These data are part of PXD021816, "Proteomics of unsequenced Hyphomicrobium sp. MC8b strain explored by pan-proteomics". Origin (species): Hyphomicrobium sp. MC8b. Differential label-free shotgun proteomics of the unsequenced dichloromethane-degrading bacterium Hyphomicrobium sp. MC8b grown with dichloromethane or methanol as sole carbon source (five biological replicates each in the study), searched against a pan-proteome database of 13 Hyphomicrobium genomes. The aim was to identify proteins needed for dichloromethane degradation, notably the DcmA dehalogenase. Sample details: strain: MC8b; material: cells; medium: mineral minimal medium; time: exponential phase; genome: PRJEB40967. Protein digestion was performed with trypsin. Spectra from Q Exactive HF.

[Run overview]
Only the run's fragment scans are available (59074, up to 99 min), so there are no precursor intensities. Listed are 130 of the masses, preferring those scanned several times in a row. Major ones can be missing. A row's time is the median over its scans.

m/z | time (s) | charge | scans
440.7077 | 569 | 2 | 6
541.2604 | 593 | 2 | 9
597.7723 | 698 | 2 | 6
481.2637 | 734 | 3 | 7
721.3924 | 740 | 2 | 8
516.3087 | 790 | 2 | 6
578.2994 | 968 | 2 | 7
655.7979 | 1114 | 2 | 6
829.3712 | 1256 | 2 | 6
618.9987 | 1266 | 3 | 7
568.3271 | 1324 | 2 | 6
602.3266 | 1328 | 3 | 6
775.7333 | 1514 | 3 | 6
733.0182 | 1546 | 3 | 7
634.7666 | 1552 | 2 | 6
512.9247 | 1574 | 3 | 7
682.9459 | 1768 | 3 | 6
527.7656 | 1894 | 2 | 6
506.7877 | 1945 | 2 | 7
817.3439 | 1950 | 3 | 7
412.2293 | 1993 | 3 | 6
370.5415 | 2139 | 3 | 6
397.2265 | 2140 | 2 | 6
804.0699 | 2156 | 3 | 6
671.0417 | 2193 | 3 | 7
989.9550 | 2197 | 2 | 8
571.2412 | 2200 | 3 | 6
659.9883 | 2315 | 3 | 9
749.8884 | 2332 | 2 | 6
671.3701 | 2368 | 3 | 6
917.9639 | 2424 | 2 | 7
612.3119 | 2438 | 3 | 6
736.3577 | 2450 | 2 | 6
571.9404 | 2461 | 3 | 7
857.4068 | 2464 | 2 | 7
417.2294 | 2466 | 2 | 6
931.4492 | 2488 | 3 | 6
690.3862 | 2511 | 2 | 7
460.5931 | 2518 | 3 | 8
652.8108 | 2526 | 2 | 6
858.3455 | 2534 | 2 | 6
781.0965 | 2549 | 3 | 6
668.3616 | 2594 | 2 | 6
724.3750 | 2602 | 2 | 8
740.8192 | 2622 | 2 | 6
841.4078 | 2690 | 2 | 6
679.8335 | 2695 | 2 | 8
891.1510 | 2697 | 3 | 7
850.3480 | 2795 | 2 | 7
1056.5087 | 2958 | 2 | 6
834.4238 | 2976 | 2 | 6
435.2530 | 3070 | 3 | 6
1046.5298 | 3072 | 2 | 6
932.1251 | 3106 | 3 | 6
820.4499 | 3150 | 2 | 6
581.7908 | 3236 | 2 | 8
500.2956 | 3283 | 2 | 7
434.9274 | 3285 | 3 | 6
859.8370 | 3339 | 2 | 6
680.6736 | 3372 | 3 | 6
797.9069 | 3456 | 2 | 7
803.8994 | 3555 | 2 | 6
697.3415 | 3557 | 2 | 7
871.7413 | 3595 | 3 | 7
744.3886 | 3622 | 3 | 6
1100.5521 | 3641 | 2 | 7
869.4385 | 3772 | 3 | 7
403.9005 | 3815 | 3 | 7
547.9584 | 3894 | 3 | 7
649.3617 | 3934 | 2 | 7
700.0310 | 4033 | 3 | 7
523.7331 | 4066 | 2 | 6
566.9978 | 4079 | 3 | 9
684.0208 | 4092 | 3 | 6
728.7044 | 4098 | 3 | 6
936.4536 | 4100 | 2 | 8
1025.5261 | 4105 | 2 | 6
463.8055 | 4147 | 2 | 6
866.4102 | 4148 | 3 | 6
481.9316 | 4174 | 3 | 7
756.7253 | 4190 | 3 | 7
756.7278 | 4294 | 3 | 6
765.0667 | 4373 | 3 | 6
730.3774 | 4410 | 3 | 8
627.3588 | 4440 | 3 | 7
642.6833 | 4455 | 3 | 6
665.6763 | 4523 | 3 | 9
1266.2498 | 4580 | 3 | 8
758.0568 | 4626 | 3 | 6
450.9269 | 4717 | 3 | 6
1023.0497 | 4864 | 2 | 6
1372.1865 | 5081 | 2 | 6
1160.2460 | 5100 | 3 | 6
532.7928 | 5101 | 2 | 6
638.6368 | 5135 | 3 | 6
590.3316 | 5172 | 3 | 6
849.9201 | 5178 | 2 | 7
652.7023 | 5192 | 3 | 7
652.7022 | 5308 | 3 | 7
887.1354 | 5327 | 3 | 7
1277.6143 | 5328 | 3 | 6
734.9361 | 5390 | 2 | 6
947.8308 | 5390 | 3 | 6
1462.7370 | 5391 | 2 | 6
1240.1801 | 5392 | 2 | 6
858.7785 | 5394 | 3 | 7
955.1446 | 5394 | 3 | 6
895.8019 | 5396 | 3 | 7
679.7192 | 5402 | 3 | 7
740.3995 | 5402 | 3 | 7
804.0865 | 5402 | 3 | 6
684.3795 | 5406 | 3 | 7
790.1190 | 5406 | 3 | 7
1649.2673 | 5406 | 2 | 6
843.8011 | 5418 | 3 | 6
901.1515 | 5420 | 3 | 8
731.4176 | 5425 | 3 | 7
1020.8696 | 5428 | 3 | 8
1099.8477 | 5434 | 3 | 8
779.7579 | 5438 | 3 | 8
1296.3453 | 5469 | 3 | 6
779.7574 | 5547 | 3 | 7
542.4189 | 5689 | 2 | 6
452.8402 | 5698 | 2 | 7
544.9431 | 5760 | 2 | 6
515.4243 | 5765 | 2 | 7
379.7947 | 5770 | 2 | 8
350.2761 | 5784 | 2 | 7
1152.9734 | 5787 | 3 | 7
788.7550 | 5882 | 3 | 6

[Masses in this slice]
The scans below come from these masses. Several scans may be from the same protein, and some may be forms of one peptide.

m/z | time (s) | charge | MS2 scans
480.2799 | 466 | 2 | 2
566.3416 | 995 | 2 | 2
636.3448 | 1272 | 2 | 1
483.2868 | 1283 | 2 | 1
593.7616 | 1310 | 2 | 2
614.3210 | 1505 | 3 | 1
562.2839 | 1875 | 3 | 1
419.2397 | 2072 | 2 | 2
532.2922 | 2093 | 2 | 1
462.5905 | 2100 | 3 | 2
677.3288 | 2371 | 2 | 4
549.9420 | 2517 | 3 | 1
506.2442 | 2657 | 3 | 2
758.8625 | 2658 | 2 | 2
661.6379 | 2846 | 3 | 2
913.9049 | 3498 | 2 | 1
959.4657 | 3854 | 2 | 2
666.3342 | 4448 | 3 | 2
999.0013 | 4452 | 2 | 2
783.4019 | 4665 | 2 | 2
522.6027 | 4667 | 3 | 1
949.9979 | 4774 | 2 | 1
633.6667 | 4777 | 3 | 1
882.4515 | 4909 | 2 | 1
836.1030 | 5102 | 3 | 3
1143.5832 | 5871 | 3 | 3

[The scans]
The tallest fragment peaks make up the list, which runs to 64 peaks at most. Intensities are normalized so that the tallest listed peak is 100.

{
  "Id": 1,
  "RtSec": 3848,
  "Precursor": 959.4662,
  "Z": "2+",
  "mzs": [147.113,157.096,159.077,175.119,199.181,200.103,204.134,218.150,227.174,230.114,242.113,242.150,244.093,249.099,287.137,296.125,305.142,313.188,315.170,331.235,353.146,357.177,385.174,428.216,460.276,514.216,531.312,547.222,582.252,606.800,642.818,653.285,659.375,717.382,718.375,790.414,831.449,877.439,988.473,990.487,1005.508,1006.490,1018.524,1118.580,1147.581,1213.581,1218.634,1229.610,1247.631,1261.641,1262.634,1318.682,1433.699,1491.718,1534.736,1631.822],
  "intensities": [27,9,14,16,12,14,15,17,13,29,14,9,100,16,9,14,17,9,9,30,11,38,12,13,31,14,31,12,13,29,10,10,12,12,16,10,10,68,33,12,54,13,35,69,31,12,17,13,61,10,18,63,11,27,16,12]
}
Peptide: unidentified

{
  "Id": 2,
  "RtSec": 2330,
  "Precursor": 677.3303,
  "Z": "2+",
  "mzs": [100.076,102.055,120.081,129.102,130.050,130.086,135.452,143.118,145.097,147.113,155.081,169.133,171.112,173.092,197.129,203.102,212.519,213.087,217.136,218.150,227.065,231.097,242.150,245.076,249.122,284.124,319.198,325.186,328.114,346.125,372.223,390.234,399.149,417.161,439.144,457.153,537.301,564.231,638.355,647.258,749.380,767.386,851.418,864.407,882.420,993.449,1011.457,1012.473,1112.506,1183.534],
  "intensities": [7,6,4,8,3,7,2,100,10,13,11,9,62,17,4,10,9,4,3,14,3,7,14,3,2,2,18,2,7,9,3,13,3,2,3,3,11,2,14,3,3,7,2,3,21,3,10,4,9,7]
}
Peptide: GIATEDETFATAK
Estimated confidence: very strong
Protein: 3-hydroxyacyl-CoA dehydrogenase NAD-binding protein (HYPDE_40953, N0B8A9, Hyphomicrobium denitrificans)
Peak assignments: E immonium (102.055), F immonium (120.081), y1-H2O (129.102), y1-NH3 (130.086), a2 (143.118), AT-CO internal (145.097), y1 (147.113), AT-H2O internal (155.081), b2 (171.112), AT internal (173.092), TE-CO internal (203.102), TE-H2O internal (213.087), y2 (218.150), ED-H2O internal (227.065), TE internal (231.097), b3 (242.150), ED internal (245.076), TF internal (249.122), y3 (319.198), b4-H2O (325.186), TED-H2O internal (328.114), TED internal (346.125), y4-H2O (372.223), y4 (390.234), ATED internal (417.161), y5 (537.301), y6 (638.355), y7-H2O (749.380), y7 (767.386), y8-H2O (864.407), y8 (882.420), y9-H2O (993.449), y9 (1011.457), y10 (1112.506), y11 (1183.534)

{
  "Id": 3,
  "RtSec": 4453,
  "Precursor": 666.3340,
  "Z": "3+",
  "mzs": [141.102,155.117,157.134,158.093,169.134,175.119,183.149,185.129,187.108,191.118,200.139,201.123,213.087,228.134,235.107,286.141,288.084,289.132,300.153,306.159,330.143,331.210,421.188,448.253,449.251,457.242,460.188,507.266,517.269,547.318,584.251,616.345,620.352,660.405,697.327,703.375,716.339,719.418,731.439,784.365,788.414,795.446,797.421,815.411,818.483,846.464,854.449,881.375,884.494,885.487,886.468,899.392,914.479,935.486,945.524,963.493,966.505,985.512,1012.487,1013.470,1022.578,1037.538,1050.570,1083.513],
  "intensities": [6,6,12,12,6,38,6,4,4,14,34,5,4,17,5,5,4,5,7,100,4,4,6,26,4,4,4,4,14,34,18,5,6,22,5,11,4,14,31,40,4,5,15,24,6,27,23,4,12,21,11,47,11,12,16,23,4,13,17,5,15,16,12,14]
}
Peptide: VKGDVGMAGVAIDSIYDMR
Estimated confidence: very strong
Protein: Methylmalonyl-CoA mutase (HYPDE_36393, N0BFS3, Hyphomicrobium denitrificans)
Peak assignments: y1-NH3 (158.093), y1 (175.119), y2-NH3 (289.132), AID internal (300.153), y2 (306.159), y3 (421.188), y4 (584.251), y5 (697.327), y6 (784.365), b9 (815.411), y7-H2O (881.375), y7 (899.392), b10 (914.479), b11 (985.512), y8 (1012.487), y9 (1083.513)
Probably co-isolated: NLANRVEGPVVDALVSSVR (3+, m/z 665.70): b2 (228.134), y4 (448.253), y5 (547.318), y6 (660.405), y7 (731.439), b7 (797.421), y8 (846.464), b8 (854.449), b10 (1050.570)

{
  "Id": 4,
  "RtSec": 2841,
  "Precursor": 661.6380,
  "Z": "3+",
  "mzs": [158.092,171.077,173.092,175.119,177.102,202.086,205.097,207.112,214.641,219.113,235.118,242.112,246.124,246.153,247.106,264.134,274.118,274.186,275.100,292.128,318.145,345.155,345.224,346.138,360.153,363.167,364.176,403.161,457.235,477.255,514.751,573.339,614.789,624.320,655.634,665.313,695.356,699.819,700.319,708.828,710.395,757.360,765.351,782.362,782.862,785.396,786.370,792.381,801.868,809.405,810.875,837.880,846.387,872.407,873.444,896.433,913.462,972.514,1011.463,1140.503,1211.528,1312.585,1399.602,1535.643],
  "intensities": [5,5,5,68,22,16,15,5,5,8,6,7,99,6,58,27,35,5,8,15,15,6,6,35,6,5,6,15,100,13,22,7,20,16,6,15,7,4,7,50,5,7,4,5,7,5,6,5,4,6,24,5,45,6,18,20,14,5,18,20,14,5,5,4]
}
Peptide: QYAGFSTAEDSNAFYRR
Estimated confidence: very strong
Protein: Methylmalonyl-CoA mutase (HYPDE_36393, N0BFS3, Hyphomicrobium denitrificans)
Peak assignments: y1-NH3 (158.092), TA internal (173.092), y1 (175.119), GF-CO internal (177.102), GF internal (205.097), AF internal (219.113), a2 (264.134), b2-H2O (274.118), b2-NH3 (275.100), b2 (292.128), b3-H2O (345.155), b3-NH3 (346.138), b3 (363.167), b4-NH3 (403.161), y7^2 (457.235), y3-NH3 (477.255), y8^2 (514.751), y10^2 (614.789), y4-NH3 (624.320), precursor-H2O^3 (655.634), y11^2 (665.313), y5-NH3 (695.356), y12-H2O^2 (699.819), y12-NH3^2 (700.319), y12^2 (708.828), y13^2 (782.362), y13^2 isotope (782.862), y14-H2O^2 (801.868), y6-NH3 (809.405), y14^2 (810.875), y15-NH3^2 (837.880), y15^2 (846.387), y7-NH3 (896.433), y7 (913.462), y8-NH3 (1011.463), y9-NH3 (1140.503), y11-NH3 (1312.585)

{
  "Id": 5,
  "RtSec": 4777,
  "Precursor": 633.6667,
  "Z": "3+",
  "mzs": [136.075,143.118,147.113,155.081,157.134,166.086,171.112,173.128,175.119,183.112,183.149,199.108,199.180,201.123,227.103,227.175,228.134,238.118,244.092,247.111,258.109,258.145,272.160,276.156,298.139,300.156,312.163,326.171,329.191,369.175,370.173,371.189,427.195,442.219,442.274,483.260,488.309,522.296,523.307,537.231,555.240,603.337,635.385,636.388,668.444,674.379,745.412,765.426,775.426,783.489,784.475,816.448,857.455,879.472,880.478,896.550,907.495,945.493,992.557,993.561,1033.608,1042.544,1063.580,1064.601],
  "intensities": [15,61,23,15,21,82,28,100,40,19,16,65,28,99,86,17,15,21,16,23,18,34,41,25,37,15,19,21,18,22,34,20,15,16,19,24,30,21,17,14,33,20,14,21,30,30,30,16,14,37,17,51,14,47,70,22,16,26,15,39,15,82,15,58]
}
Peptide: AVFGPGTNIPEAAADLVEK
Estimated confidence: very strong
Protein: Methylmalonyl-CoA mutase (HYPDE_36393, N0BFS3, Hyphomicrobium denitrificans)
Peak assignments: a2 (143.118), y1 (147.113), b2 (171.112), AAD internal (258.109), y2-H2O (258.145), y2 (276.156), PEA internal (298.139), ADL internal (300.156), PEAA internal (369.175), PGTN internal (370.173), PGTNI internal (483.260), y4 (488.309), PEAAAD internal (555.240), y5 (603.337), y6 (674.379), y7 (745.412), y8 (816.448), b9 (857.455), y9 (945.493), y10 (1042.544)

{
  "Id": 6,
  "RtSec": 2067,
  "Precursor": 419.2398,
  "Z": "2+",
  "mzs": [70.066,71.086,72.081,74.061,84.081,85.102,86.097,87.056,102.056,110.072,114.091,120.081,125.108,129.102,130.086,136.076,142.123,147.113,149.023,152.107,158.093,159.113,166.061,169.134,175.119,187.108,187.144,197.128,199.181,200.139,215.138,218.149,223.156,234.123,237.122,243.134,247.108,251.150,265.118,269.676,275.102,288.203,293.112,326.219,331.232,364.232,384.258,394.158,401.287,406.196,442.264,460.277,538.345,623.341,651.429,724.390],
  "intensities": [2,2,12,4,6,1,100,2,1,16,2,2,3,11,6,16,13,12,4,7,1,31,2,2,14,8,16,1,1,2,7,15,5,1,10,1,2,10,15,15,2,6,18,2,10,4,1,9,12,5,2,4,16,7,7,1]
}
Peptide: LTYELAK
Estimated confidence: very strong
Protein: a variant or close relative of Methylmalonyl-CoA mutase (HYPDE_36393, N0BFS3, Hyphomicrobium denitrificans)
Peak assignments: T immonium (74.061), K-NH3 immonium (84.081), L/I immonium (86.097), E immonium (102.056), y1-H2O (129.102), y1-NH3 (130.086), Y immonium (136.076), y1 (147.113), a2 (187.144), b2-H2O (197.128), y2-H2O (200.139), b2 (215.138), y2 (218.149), TY-CO internal (237.122), EL internal (243.134), TY-H2O internal (247.108), TY internal (265.118), YE-H2O internal (275.102), YE internal (293.112), y3 (331.232), YEL internal (406.196), y4-H2O (442.264), y4 (460.277), y5 (623.341), y6 (724.390)

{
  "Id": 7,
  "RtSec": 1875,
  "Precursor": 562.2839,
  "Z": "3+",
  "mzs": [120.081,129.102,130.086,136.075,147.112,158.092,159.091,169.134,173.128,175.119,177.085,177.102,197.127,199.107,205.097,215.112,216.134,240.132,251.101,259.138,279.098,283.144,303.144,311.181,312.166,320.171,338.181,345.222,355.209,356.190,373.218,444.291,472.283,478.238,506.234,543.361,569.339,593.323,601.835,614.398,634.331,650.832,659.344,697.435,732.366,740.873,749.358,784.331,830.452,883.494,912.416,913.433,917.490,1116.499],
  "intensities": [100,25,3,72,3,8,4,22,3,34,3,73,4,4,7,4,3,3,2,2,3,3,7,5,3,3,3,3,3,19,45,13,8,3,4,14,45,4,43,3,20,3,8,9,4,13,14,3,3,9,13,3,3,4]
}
Peptide: GFYDYRGEKPVPTR
Estimated confidence: very strong
Protein: 3-hydroxyacyl-CoA dehydrogenase NAD-binding protein (HYPDE_40953, N0B8A9, Hyphomicrobium denitrificans)
Peak assignments: F immonium (120.081), Y immonium (136.075), y1-NH3 (158.092), PV-CO internal (169.134), y1 (175.119), a2 (177.102), PV internal (197.127), PT internal (199.107), b2 (205.097), YD-CO internal (251.101), y2-NH3 (259.138), YD internal (279.098), YR internal (320.171), y3-H2O (355.209), y3-NH3 (356.190), y3 (373.218), y4 (472.283), YRGE internal (506.234), y5 (569.339), y10-NH3^2 (593.323), y10^2 (601.835), y11-NH3^2 (650.832), y11^2 (659.344), y6 (697.435), y12-NH3^2 (732.366), y12^2 (740.873), b6-H2O (784.331), y8 (883.494), b9 (1116.499)

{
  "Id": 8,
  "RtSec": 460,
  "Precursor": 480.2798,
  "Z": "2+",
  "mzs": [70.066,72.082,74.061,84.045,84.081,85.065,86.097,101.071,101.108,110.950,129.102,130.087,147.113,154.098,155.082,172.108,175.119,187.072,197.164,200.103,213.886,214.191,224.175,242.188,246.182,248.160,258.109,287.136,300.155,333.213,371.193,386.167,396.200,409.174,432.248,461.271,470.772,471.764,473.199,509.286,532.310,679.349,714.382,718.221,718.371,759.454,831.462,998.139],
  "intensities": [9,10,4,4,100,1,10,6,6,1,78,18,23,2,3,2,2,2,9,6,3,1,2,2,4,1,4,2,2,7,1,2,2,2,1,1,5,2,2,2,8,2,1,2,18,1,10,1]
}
Peptide: KLGQ[+0.9840]AQSVK
Estimated confidence: very strong
Protein: Probable transcriptional regulatory protein SAMN04488557_0852 (SAMN04488557_0852, A0A1I7MZI2, Hyphomicrobium facile)
Peak assignments: V immonium (72.082), Q-NH3 immonium (84.045), K-NH3 immonium (84.081), L/I immonium (86.097), Q immonium (101.071), a1 (101.108), y1-H2O (129.102), y1-NH3 (130.087), y1 (147.113), a2 (214.191), b2-H2O (224.175), b2 (242.188), y2 (246.182), GQ[+0.9840]A internal (258.109), AQS internal (287.136), LGQ[+0.9840] internal (300.155), y3 (333.213), LGQ[+0.9840]A internal (371.193), GQ[+0.9840]AQ internal (386.167), y4 (461.271), precursor-NH3^2 (471.764), y5 (532.310), b7 (714.382), y7 (718.371), y8 (831.462)

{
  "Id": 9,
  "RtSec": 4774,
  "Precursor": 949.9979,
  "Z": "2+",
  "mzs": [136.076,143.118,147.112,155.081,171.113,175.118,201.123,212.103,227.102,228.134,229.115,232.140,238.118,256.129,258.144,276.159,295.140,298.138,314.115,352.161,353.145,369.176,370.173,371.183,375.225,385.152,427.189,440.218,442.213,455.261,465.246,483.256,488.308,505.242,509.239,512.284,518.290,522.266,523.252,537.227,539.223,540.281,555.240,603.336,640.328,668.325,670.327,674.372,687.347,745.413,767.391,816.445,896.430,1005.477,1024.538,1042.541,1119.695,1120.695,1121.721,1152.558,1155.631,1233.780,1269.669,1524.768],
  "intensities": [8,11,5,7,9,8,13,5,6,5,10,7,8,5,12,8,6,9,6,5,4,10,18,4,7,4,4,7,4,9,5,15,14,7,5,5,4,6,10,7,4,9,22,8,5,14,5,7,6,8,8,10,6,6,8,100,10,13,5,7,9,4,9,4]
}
The same neutral mass as scan 5, in a different charge state and at about the same time. Recurring here: that scan's y1, y2, y4, y5, y6, y7, y8 and y10.
Peptide: AVFGPGTNIPEAAADLVEK
Estimated confidence: very strong
Protein: Methylmalonyl-CoA mutase (HYPDE_36393, N0BFS3, Hyphomicrobium denitrificans)
Peak assignments: a2 (143.118), y1 (147.112), b2 (171.113), GPG internal (212.103), PGT-H2O internal (238.118), PGT internal (256.129), y2-H2O (258.144), y2 (276.159), PEA internal (298.138), PEAA internal (369.176), PGTN internal (370.173), y3 (375.225), PGTNI internal (483.256), y4 (488.308), PEAAAD internal (555.240), y5 (603.336), y6 (674.372), y7 (745.413), y8 (816.445), y10-H2O (1024.538), y10 (1042.541), y11 (1155.631), y12 (1269.669), b16 (1524.768)

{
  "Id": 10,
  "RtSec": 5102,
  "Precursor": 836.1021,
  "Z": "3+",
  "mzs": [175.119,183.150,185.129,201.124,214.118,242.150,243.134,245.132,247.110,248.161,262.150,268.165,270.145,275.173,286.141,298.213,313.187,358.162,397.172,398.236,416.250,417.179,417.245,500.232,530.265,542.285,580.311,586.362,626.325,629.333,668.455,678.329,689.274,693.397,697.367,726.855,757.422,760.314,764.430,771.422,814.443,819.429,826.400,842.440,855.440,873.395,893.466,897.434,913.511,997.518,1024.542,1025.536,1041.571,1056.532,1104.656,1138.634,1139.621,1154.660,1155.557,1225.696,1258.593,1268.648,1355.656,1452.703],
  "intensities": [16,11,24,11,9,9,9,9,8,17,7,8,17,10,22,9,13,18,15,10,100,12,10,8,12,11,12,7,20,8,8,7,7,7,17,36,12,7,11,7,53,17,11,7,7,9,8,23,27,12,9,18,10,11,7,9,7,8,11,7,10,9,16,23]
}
Peptide: none found

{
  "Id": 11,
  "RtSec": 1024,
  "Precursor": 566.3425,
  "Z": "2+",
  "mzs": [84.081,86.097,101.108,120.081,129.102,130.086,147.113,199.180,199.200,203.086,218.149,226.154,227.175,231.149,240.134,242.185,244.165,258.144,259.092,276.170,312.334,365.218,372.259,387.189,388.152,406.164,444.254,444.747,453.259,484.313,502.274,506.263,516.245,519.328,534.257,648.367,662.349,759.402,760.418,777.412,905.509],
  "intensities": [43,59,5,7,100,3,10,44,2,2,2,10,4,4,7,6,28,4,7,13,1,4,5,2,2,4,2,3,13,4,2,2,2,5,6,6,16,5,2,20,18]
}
Peptide: LIKEEFKPK
Estimated confidence: very strong
Protein: Methylmalonyl-CoA mutase (HYPDE_36393, N0BFS3, Hyphomicrobium denitrificans)
Peak assignments: K-NH3 immonium (84.081), L/I immonium (86.097), K immonium (101.108), F immonium (120.081), y1-H2O (129.102), y1-NH3 (130.086), y1 (147.113), a2 (199.180), y2-H2O (226.154), b2 (227.175), KE-H2O internal (240.134), IK internal (242.185), y2 (244.165), KE internal (258.144), EE internal (259.092), FK internal (276.170), y3 (372.259), KEE internal (387.189), y7-H2O^2 (444.254), y7-NH3^2 (444.747), y7^2 (453.259), b4 (484.313), y4 (519.328), KEEF internal (534.257), y5 (648.367), y6-H2O (759.402), b6 (760.418), y6 (777.412), y7 (905.509)

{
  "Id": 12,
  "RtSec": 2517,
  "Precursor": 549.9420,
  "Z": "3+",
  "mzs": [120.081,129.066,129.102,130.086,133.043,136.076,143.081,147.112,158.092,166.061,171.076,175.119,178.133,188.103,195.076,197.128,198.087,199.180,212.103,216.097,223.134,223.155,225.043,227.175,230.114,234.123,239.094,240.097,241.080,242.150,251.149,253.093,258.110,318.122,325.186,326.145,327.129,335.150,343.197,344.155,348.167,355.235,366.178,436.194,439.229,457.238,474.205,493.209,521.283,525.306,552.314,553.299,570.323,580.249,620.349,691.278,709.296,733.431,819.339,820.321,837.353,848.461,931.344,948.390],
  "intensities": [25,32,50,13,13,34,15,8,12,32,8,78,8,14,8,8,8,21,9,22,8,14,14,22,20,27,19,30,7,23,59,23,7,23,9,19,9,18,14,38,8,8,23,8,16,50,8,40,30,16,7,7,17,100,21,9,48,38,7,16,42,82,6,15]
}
Peptide: NTQLLLQQESGTC[+57.0215]R
Estimated confidence: very strong
Protein: Methylmalonyl-CoA mutase (HYPDE_36393, N0BFS3, Hyphomicrobium denitrificans)
Peak assignments: C(cam) immonium (133.043), y1-NH3 (158.092), y1 (175.119), a2 (188.103), b2-H2O (198.087), LL-CO internal (199.180), TQ-H2O internal (212.103), b2 (216.097), LL internal (227.175), TQ internal (230.114), QE-H2O internal (240.097), QL internal (242.150), QE internal (258.110), y2-NH3 (318.122), TQL-H2O internal (325.186), b3-H2O (326.145), b3-NH3 (327.129), y2 (335.150), TQL internal (343.197), b3 (344.155), QLL internal (355.235), y3 (436.194), b4-H2O (439.229), b4 (457.238), y8-H2O^2 (474.205), b5-H2O (552.314), b5-NH3 (553.299), b5 (570.323), y5 (580.249), y6-H2O (691.278), y6 (709.296), y7-H2O (819.339), y7-NH3 (820.321), y7 (837.353), y8-NH3 (948.390)

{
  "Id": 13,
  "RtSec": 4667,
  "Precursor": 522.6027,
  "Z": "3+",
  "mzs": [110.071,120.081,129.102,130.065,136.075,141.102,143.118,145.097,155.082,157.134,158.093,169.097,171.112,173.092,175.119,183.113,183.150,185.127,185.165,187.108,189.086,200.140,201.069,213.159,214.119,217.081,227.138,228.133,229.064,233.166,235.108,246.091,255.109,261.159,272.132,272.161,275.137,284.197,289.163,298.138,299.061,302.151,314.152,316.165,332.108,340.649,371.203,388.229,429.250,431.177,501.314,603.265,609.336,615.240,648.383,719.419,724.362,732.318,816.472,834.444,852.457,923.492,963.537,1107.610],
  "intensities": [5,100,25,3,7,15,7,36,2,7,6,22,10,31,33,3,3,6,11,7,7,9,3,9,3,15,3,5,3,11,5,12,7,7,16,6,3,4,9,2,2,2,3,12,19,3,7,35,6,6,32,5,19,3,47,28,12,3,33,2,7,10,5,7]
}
Peptide: TAVSEDFPAFIVNR
Estimated confidence: very strong
Protein: a variant or close relative of 3-hydroxyacyl-CoA dehydrogenase NAD-binding protein (HYPDE_40953, N0B8A9, Hyphomicrobium denitrificans)
Peak assignments: F immonium (120.081), PA-CO internal (141.102), AV-CO internal (143.118), a2 (145.097), b2-H2O (155.082), y1-NH3 (158.093), PA internal (169.097), AV internal (171.112), b2 (173.092), y1 (175.119), IV-CO internal (185.165), VS internal (187.108), SE-CO internal (189.086), IV internal (213.159), VN internal (214.119), SE internal (217.081), FI-CO internal (233.166), FI internal (261.159), y2-NH3 (272.132), b3 (272.161), y2 (289.163), FPA internal (316.165), SED internal (332.108), y3-NH3 (371.203), y3 (388.229), PAFI internal (429.250), VSED internal (431.177), y4 (501.314), b6 (603.265), y5 (648.383), y6 (719.419), y13-NH3^2 (724.362), b7-H2O (732.318), y7 (816.472), y8 (963.537)

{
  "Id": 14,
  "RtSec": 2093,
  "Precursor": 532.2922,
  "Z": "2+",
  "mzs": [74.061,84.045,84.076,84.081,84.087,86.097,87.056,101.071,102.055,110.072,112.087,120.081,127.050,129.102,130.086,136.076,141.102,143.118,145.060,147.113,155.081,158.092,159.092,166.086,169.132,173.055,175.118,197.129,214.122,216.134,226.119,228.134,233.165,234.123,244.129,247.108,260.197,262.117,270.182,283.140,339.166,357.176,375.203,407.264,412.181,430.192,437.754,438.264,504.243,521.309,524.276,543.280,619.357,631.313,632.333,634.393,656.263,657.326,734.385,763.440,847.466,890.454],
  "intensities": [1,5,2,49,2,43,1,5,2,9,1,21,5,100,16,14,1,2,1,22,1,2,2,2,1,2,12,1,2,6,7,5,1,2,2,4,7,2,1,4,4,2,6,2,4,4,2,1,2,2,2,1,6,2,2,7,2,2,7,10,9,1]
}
Peptide: GDKEINFLK
Estimated confidence: very strong
Protein: Methylmalonyl-CoA mutase (HYPDE_36393, N0BFS3, Hyphomicrobium denitrificans)
Peak assignments: E-H2O immonium (84.045), K-NH3 immonium (84.081), L/I immonium (86.097), N immonium (87.056), E immonium (102.055), F immonium (120.081), y1-H2O (129.102), y1-NH3 (130.086), a2 (145.060), y1 (147.113), b2 (173.055), y2 (260.197), b3-H2O (283.140), EIN-H2O internal (339.166), EIN internal (357.176), INF internal (375.203), y3 (407.264), b4-H2O (412.181), b4 (430.192), y7-NH3^2 (437.754), EINF internal (504.243), y4 (521.309), b5 (543.280), y5 (634.393), b6 (657.326), y6 (763.440)

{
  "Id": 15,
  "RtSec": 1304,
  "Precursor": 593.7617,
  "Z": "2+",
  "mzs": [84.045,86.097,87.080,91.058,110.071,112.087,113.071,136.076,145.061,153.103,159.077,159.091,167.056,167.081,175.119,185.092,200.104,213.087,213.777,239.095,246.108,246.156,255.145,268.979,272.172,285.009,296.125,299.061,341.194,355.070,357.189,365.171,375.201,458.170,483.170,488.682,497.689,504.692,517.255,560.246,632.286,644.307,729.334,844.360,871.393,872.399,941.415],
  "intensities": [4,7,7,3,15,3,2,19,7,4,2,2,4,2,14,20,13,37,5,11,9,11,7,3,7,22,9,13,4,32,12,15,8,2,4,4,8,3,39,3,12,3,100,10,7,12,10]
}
Peptide: SGTPDPDMNPR
Estimated confidence: very strong
Protein: Probable transcriptional regulatory protein SAMN04488557_0852 (SAMN04488557_0852, A0A1I7MZI2, Hyphomicrobium facile)
Peak assignments: R-NH3 immonium (112.087), b2 (145.061), GT internal (159.077), y1 (175.119), PD-CO internal (185.092), PD internal (213.087), b3 (246.108), y2-NH3 (255.145), y2 (272.172), y6^2 (365.171), PDMN internal (458.170), y4 (517.255), y5 (632.286), y6 (729.334), y7 (844.360), y8 (941.415)

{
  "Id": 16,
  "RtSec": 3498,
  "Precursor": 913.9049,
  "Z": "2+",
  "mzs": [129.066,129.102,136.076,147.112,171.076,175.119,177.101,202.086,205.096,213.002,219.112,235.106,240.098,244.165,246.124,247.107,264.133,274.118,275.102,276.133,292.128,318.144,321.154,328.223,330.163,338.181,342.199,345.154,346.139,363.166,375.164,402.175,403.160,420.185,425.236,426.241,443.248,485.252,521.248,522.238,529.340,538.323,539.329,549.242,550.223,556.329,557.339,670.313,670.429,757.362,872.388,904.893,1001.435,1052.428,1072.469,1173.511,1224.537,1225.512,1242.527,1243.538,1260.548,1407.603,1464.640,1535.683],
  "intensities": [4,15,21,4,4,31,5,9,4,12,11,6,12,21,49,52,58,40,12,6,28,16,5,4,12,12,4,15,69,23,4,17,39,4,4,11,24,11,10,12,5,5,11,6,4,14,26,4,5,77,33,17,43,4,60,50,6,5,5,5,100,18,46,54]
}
Against scan 4, the neutral mass is about 156.10 Da lighter. The peaks in common include that scan's b2, b3 and y1. Shifted by that mass: that scan's y7 to 757.362 (y6 here).
Peptide: QYAGFSTAEDSNAFYR
Estimated confidence: very strong
Protein: Methylmalonyl-CoA mutase (HYPDE_36393, N0BFS3, Hyphomicrobium denitrificans)
Peak assignments: AG internal (129.066), Y immonium (136.076), y1 (175.119), GF-CO internal (177.101), GF internal (205.096), AF internal (219.112), YA internal (235.106), a2 (264.133), b2-H2O (274.118), b2-NH3 (275.102), AGF internal (276.133), b2 (292.128), y2-NH3 (321.154), y2 (338.181), b3-H2O (345.154), b3-NH3 (346.139), b3 (363.166), b4-H2O (402.175), b4-NH3 (403.160), b4 (420.185), y3 (485.252), b5-H2O (549.242), b5-NH3 (550.223), y6 (757.362), y7 (872.388), precursor-H2O^2 (904.893), y8 (1001.435), b10-H2O (1052.428), y9 (1072.469), y10 (1173.511), y11-H2O (1242.527), y11-NH3 (1243.538), y11 (1260.548), y12 (1407.603), y13 (1464.640), y14 (1535.683)

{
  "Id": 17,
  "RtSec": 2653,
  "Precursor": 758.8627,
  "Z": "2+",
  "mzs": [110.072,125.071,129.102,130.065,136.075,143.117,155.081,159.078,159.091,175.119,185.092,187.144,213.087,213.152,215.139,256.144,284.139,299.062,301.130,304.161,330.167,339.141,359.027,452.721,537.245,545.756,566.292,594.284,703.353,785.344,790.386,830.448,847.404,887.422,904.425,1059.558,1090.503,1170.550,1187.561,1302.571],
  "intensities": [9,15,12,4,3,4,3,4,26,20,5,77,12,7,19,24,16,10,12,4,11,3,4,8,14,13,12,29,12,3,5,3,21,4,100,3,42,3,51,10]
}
Peptide: TIDPWGGSHYVER
Estimated confidence: very strong
Protein: a variant or close relative of Methylmalonyl-CoA mutase (HYPDE_36393, N0BFS3, Hyphomicrobium denitrificans)
Peak assignments: H immonium (110.072), Y immonium (136.075), W immonium (159.091), y1 (175.119), DP-CO internal (185.092), a2 (187.144), DP internal (213.087), b2 (215.139), PW-CO internal (256.144), PW internal (284.139), HY internal (301.130), y2 (304.161), b3 (330.167), GGSH internal (339.141), y8^2 (452.721), y9-NH3^2 (537.245), y9^2 (545.756), y4 (566.292), y10^2 (594.284), y5 (703.353), y6 (790.386), y7 (847.404), y8 (904.425), y9 (1090.503), y10 (1187.561), y11 (1302.571)

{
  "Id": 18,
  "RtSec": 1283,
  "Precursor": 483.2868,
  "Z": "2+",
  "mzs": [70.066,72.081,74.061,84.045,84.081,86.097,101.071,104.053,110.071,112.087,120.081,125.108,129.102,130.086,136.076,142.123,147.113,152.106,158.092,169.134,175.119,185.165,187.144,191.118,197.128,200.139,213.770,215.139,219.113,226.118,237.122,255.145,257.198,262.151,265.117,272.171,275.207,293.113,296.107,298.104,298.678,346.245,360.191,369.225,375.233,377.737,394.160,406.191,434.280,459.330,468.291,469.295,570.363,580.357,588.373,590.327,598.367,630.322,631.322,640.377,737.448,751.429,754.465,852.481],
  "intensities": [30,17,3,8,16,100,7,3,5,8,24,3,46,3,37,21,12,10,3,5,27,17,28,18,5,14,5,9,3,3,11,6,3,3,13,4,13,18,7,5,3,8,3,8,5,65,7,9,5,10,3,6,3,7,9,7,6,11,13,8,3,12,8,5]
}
Relative to scan 6, the neutral mass is about 128.09 Da heavier. Shared peaks include scan 6's b2 and y1. Moved by the same mass: scan 6's y2 to 346.245 (y3 here), y3 to 459.330 (y4 here), y4 to 588.373 (y5 here), y5 to 751.429 (y6 here), y6 to 852.481 (y7 here).
Peptide: LTYELAKK
Estimated confidence: very strong
Protein: a variant or close relative of Methylmalonyl-CoA mutase (HYPDE_36393, N0BFS3, Hyphomicrobium denitrificans)
Peak assignments: T immonium (74.061), E-H2O immonium (84.045), K-NH3 immonium (84.081), L/I immonium (86.097), y1-H2O (129.102), y1-NH3 (130.086), Y immonium (136.076), y1 (147.113), a2 (187.144), b2-H2O (197.128), b2 (215.139), y2-H2O (257.198), y2 (275.207), y3 (346.245), b3-H2O (360.191), TYE internal (394.160), y4 (459.330), y5-H2O (570.363), y5 (588.373), y6 (751.429), y7 (852.481)

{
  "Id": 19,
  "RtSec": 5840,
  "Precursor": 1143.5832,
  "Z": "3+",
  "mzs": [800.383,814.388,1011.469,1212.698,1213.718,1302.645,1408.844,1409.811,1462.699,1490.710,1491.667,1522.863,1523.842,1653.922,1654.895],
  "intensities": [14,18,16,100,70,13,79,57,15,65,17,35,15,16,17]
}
Peptide: LAAGTDRP[+15.9949]EDFIGMHFMNPVPLMELVELIR via the M+1 peak
Estimated confidence: weak
Also possible: LAAGTDRPEDFIGM[+15.9949]HFMNPVPLMELVELIR via the M+1 peak - very weak
Protein: 3-hydroxyacyl-CoA dehydrogenase NAD-binding protein (HYPDE_40953, N0B8A9, Hyphomicrobium denitrificans), if the peptide is right
Peak assignments (best match): b15^2 (814.388), b12 (1302.645), y12 (1408.844), b14 (1490.710), y14 (1653.922)

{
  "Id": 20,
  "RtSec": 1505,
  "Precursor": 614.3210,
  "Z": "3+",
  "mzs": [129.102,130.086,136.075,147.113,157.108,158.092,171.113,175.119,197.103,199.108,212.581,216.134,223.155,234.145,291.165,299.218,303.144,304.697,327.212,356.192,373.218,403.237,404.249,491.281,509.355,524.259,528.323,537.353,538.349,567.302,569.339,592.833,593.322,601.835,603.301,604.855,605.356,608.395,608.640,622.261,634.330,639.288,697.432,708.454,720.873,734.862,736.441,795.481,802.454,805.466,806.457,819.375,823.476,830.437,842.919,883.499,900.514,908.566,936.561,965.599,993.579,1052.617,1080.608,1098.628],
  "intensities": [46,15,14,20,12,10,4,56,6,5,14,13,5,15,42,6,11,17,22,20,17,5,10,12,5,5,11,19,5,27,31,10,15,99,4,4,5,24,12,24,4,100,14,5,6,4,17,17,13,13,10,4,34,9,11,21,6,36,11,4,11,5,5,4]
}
Relative to scan 7, this peptide measures about 156.11 Da heavier. Shared peaks include scan 7's y1, y3, y5, y6, y8 and y10^2.
Peptide: RGFYDYRGEKPVPTR
Estimated confidence: very strong
Protein: 3-hydroxyacyl-CoA dehydrogenase NAD-binding protein (HYPDE_40953, N0B8A9, Hyphomicrobium denitrificans)
Peak assignments: Y immonium (136.075), y1-H2O (157.108), y1-NH3 (158.092), PT-CO internal (171.113), y1 (175.119), b2-NH3 (197.103), PT internal (199.108), y3-NH3 (356.192), y3 (373.218), b4 (524.259), y5 (569.339), y10-H2O^2 (592.833), y10-NH3^2 (593.322), y10^2 (601.835), precursor-NH3^3 (608.640), b5-NH3 (622.261), b5 (639.288), y6 (697.432), b12^2 (734.862), y14^2 (842.919), y8 (883.499)

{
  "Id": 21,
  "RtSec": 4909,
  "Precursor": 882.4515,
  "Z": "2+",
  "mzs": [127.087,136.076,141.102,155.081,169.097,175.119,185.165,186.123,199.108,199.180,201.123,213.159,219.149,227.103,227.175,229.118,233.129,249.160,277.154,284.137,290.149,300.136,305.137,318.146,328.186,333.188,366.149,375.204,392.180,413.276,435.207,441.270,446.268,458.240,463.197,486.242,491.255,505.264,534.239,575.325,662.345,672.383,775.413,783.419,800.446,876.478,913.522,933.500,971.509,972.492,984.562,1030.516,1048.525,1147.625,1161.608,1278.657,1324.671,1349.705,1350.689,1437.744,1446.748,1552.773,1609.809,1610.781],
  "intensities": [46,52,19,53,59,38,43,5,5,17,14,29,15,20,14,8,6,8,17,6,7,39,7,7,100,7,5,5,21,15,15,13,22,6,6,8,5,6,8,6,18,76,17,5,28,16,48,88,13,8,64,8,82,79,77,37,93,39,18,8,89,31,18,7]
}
Peptide: GPYPAMYALQPWTIR
Estimated confidence: very strong
Protein: Methylmalonyl-CoA mutase (HYPDE_36393, N0BFS3, Hyphomicrobium denitrificans)
Peak assignments: a2 (127.087), Y immonium (136.076), PA-CO internal (141.102), b2 (155.081), PA internal (169.097), y1 (175.119), PW internal (284.137), a3 (290.149), b3-H2O (300.136), b3 (318.146), AMY internal (366.149), a5 (458.240), b5 (486.242), PAMYA internal (534.239), y4 (575.325), y5 (672.383), y6-NH3 (783.419), y6 (800.446), y7 (913.522), y8 (984.562), y9 (1147.625), y10 (1278.657), y11 (1349.705), y12 (1446.748), y13 (1609.809)

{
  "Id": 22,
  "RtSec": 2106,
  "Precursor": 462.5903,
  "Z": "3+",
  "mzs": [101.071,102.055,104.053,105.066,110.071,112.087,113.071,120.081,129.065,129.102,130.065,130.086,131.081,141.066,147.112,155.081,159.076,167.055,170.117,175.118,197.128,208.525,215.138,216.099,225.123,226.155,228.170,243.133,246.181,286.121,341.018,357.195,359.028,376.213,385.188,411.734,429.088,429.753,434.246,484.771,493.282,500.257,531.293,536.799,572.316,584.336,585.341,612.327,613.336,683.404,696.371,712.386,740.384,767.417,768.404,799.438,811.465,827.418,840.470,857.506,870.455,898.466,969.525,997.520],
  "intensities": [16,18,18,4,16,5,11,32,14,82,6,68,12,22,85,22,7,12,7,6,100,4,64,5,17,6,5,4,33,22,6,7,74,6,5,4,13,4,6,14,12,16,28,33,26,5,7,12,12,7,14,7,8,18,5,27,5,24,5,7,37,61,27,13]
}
Peptide: ELASQGRIPGMVK
Estimated confidence: very strong
Protein: Small ribosomal subunit protein uS14 (rpsN, A0A1I7NCR7, Hyphomicrobium facile)
Peak assignments: Q immonium (101.071), a1 (102.055), M immonium (104.053), R-NH3 immonium (112.087), y1-H2O (129.102), y1-NH3 (130.086), y1 (147.112), a2 (215.138), b2-H2O (225.123), y2-H2O (228.170), b2 (243.133), y2 (246.181), PGM internal (286.121), PGMV internal (385.188), y4 (434.246), y9-NH3^2 (484.771), y9^2 (493.282), y5 (531.293), y10^2 (536.799), y11^2 (572.316), y8-NH3 (840.470), y8 (857.506)

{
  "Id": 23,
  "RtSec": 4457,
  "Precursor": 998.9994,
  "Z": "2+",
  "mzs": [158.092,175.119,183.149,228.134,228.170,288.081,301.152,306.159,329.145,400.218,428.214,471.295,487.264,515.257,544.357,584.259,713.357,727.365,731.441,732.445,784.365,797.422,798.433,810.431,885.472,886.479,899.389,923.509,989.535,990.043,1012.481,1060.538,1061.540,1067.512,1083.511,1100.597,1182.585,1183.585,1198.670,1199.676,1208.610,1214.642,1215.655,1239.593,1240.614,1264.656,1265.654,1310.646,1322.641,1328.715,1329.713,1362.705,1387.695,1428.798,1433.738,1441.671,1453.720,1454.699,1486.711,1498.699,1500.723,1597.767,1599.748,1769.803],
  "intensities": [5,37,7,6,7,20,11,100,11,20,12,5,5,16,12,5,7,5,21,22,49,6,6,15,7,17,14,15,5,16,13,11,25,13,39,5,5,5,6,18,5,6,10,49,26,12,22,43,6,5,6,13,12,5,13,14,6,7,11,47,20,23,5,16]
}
The same neutral mass as scan 3, at another charge and at about the same time. Recurring here: that scan's y1, y2, y6, y7, y8 and y9.
Peptide: VKGDVGMAGVAIDSIYDMR
Estimated confidence: very strong
Protein: Methylmalonyl-CoA mutase (HYPDE_36393, N0BFS3, Hyphomicrobium denitrificans)
Peak assignments: y1-NH3 (158.092), y1 (175.119), AGV internal (228.134), b2 (228.170), KGD internal (301.152), y2 (306.159), GDVG internal (329.145), b4 (400.218), y6 (784.365), y7 (899.389), y8 (1012.481), y9 (1083.511), y10 (1182.585), y10 isotope (1183.585), y11 (1239.593), y12 (1310.646), y13 (1441.671), y14 (1498.699), y15 (1597.767), y17 (1769.803)

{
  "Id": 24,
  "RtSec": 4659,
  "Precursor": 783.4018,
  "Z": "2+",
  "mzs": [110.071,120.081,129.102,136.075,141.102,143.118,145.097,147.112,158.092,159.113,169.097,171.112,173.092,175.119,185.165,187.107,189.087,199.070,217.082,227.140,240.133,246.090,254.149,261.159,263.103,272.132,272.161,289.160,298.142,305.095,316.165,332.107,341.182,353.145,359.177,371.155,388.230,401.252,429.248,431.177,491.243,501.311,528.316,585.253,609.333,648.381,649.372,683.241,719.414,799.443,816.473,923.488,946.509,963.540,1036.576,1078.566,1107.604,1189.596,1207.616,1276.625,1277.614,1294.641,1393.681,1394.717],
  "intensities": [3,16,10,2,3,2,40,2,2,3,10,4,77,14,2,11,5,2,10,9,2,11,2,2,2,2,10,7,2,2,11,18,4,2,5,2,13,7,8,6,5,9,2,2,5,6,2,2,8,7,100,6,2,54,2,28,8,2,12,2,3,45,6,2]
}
Same neutral mass as scan 13, in a different charge state and at about the same time. The peaks in common include that scan's y1, y2, y3, y4, y5, y6, y7 and y8.
Peptide: TAVSEDFPAFIVNR
Estimated confidence: very strong
Protein: a variant or close relative of 3-hydroxyacyl-CoA dehydrogenase NAD-binding protein (HYPDE_40953, N0B8A9, Hyphomicrobium denitrificans)
Peak assignments: F immonium (120.081), PA-CO internal (141.102), AV-CO internal (143.118), a2 (145.097), y1-NH3 (158.092), VS-CO internal (159.113), PA internal (169.097), AV internal (171.112), b2 (173.092), y1 (175.119), VS internal (187.107), SE-CO internal (189.087), SE-H2O internal (199.070), SE internal (217.082), b3-H2O (254.149), FI internal (261.159), DF internal (263.103), y2-NH3 (272.132), b3 (272.161), y2 (289.160), FPA internal (316.165), SED internal (332.107), b4-H2O (341.182), y3 (388.230), PAFI internal (429.248), VSED internal (431.177), y4 (501.311), PAFIV internal (528.316), b6-H2O (585.253), y5 (648.381), y6 (719.414), y7-NH3 (799.443), y7 (816.473), y8-NH3 (946.509), y8 (963.540), y9 (1078.566), y10-H2O (1189.596), y10 (1207.616), y11-H2O (1276.625), y11-NH3 (1277.614), y11 (1294.641)

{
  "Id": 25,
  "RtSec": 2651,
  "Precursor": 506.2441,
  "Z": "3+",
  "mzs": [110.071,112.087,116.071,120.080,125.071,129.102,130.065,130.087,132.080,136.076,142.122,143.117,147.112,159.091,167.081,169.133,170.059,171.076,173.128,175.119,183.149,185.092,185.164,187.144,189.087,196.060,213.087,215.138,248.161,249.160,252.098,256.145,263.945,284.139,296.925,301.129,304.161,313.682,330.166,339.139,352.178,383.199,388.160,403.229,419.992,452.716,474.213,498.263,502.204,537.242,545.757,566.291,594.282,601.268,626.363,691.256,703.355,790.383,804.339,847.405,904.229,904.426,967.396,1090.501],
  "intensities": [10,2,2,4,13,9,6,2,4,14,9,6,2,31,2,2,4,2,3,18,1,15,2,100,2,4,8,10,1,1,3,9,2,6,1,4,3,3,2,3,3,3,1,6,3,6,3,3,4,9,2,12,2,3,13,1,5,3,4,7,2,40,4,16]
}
Same neutral mass as scan 17, at another charge and at about the same time. The peaks in common include scan 17's y5, y6, y7, y8, y8^2, y9, y9^2 and y10^2.
Peptide: TIDPWGGSHYVER
Estimated confidence: very strong
Protein: a variant or close relative of Methylmalonyl-CoA mutase (HYPDE_36393, N0BFS3, Hyphomicrobium denitrificans)
Peak assignments: H immonium (110.071), R-NH3 immonium (112.087), Y immonium (136.076), W immonium (159.091), y1 (175.119), DP-CO internal (185.092), a2 (187.144), DP internal (213.087), b2 (215.138), PW-CO internal (256.145), PW internal (284.139), HY internal (301.129), y2 (304.161), b3 (330.166), GGSH internal (339.139), y5^2 (352.178), SHY internal (388.160), y3 (403.229), y8^2 (452.716), y9-NH3^2 (537.242), y9^2 (545.757), y4 (566.291), y10^2 (594.282), y5 (703.355), y6 (790.383), y7 (847.405), y8 (904.426), y9 (1090.501)

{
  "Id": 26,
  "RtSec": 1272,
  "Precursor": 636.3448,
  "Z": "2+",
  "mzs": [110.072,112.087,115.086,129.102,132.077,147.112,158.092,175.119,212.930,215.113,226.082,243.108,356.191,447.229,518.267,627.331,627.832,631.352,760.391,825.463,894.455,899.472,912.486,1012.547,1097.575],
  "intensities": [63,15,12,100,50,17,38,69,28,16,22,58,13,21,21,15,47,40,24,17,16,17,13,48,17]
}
Peptide: NQLRELASQGR
Estimated confidence: very strong
Protein: Small ribosomal subunit protein uS14 (rpsN, A0A1I7NCR7, Hyphomicrobium facile)
Peak assignments: R-NH3 immonium (112.087), y1-NH3 (158.092), y1 (175.119), a2 (215.113), b2-NH3 (226.082), b2 (243.108), b3 (356.191), y4 (447.229), y5 (518.267), precursor-H2O^2 (627.331), precursor-NH3^2 (627.832), y6 (631.352), y7 (760.391), b7 (825.463), y8-NH3 (899.472), b8 (912.486), y9-NH3 (1012.547), b10 (1097.575)

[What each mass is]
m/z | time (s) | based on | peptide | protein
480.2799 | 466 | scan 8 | KLGQ[+0.9840]AQSVK | Probable transcriptional regulatory protein SAMN04488557_0852 (A0A1I7MZI2)
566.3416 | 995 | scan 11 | LIKEEFKPK | Methylmalonyl-CoA mutase (N0BFS3)
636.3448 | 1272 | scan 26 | NQLRELASQGR | rpsN
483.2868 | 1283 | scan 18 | LTYELAKK | a variant or close relative of Methylmalonyl-CoA mutase (N0BFS3)
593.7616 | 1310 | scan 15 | SGTPDPDMNPR | Probable transcriptional regulatory protein SAMN04488557_0852 (A0A1I7MZI2)
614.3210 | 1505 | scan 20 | RGFYDYRGEKPVPTR | 3-hydroxyacyl-CoA dehydrogenase NAD-binding protein (N0B8A9)
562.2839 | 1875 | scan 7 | GFYDYRGEKPVPTR | 3-hydroxyacyl-CoA dehydrogenase NAD-binding protein (N0B8A9)
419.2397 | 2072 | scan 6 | LTYELAK | a variant or close relative of Methylmalonyl-CoA mutase (N0BFS3)
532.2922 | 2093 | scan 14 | GDKEINFLK | Methylmalonyl-CoA mutase (N0BFS3)
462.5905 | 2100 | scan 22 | ELASQGRIPGMVK | rpsN
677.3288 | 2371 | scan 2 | GIATEDETFATAK | 3-hydroxyacyl-CoA dehydrogenase NAD-binding protein (N0B8A9)
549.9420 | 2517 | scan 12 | NTQLLLQQESGTC[+57.0215]R | Methylmalonyl-CoA mutase (N0BFS3)
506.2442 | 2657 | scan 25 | TIDPWGGSHYVER | a variant or close relative of Methylmalonyl-CoA mutase (N0BFS3)
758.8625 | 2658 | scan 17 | TIDPWGGSHYVER | a variant or close relative of Methylmalonyl-CoA mutase (N0BFS3)
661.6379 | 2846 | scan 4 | QYAGFSTAEDSNAFYRR | Methylmalonyl-CoA mutase (N0BFS3)
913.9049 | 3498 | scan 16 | QYAGFSTAEDSNAFYR | Methylmalonyl-CoA mutase (N0BFS3)
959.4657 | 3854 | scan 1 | unlabelled | -
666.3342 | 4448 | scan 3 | VKGDVGMAGVAIDSIYDMR | Methylmalonyl-CoA mutase (N0BFS3)
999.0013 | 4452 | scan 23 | VKGDVGMAGVAIDSIYDMR | Methylmalonyl-CoA mutase (N0BFS3)
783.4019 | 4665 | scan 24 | TAVSEDFPAFIVNR | a variant or close relative of 3-hydroxyacyl-CoA dehydrogenase NAD-binding protein (N0B8A9)
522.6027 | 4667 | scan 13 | TAVSEDFPAFIVNR | a variant or close relative of 3-hydroxyacyl-CoA dehydrogenase NAD-binding protein (N0B8A9)
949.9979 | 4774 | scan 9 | AVFGPGTNIPEAAADLVEK | Methylmalonyl-CoA mutase (N0BFS3)
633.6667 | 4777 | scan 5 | AVFGPGTNIPEAAADLVEK | Methylmalonyl-CoA mutase (N0BFS3)
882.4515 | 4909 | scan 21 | GPYPAMYALQPWTIR | Methylmalonyl-CoA mutase (N0BFS3)
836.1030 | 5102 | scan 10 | unlabelled | -
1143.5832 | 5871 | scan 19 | LAAGTDRP[+15.9949]EDFIGMHFMNPVPLMELVELIR via the M+1 peak (only a guess) | 3-hydroxyacyl-CoA dehydrogenase NAD-binding protein (N0B8A9), if the peptide is right

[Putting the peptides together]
- Scans 2, 7, 13, 20 and 24: 4 peptides of 3-hydroxyacyl-CoA dehydrogenase NAD-binding protein (HYPDE_40953, N0B8A9, Hyphomicrobium denitrificans) or of its close relatives. Scan 19 may belong here too.
- Scans 3, 4, 5, 6, 9, 11, 12, 14, 16, 17, 18, 21, 23 and 25: 11 peptides of Methylmalonyl-CoA mutase (HYPDE_36393, N0BFS3, Hyphomicrobium denitrificans) or of its close relatives.
- Scans 8 and 15: 2 peptides of Probable transcriptional regulatory protein SAMN04488557_0852 (SAMN04488557_0852, A0A1I7MZI2, Hyphomicrobium facile). These scans cover residues 38-48 and 189-197 of its 249 residues.
- Scans 22 and 26: 2 peptides of Small ribosomal subunit protein uS14 (rpsN, A0A1I7NCR7, Hyphomicrobium facile). These scans cover residues 82-98 of its 101 residues.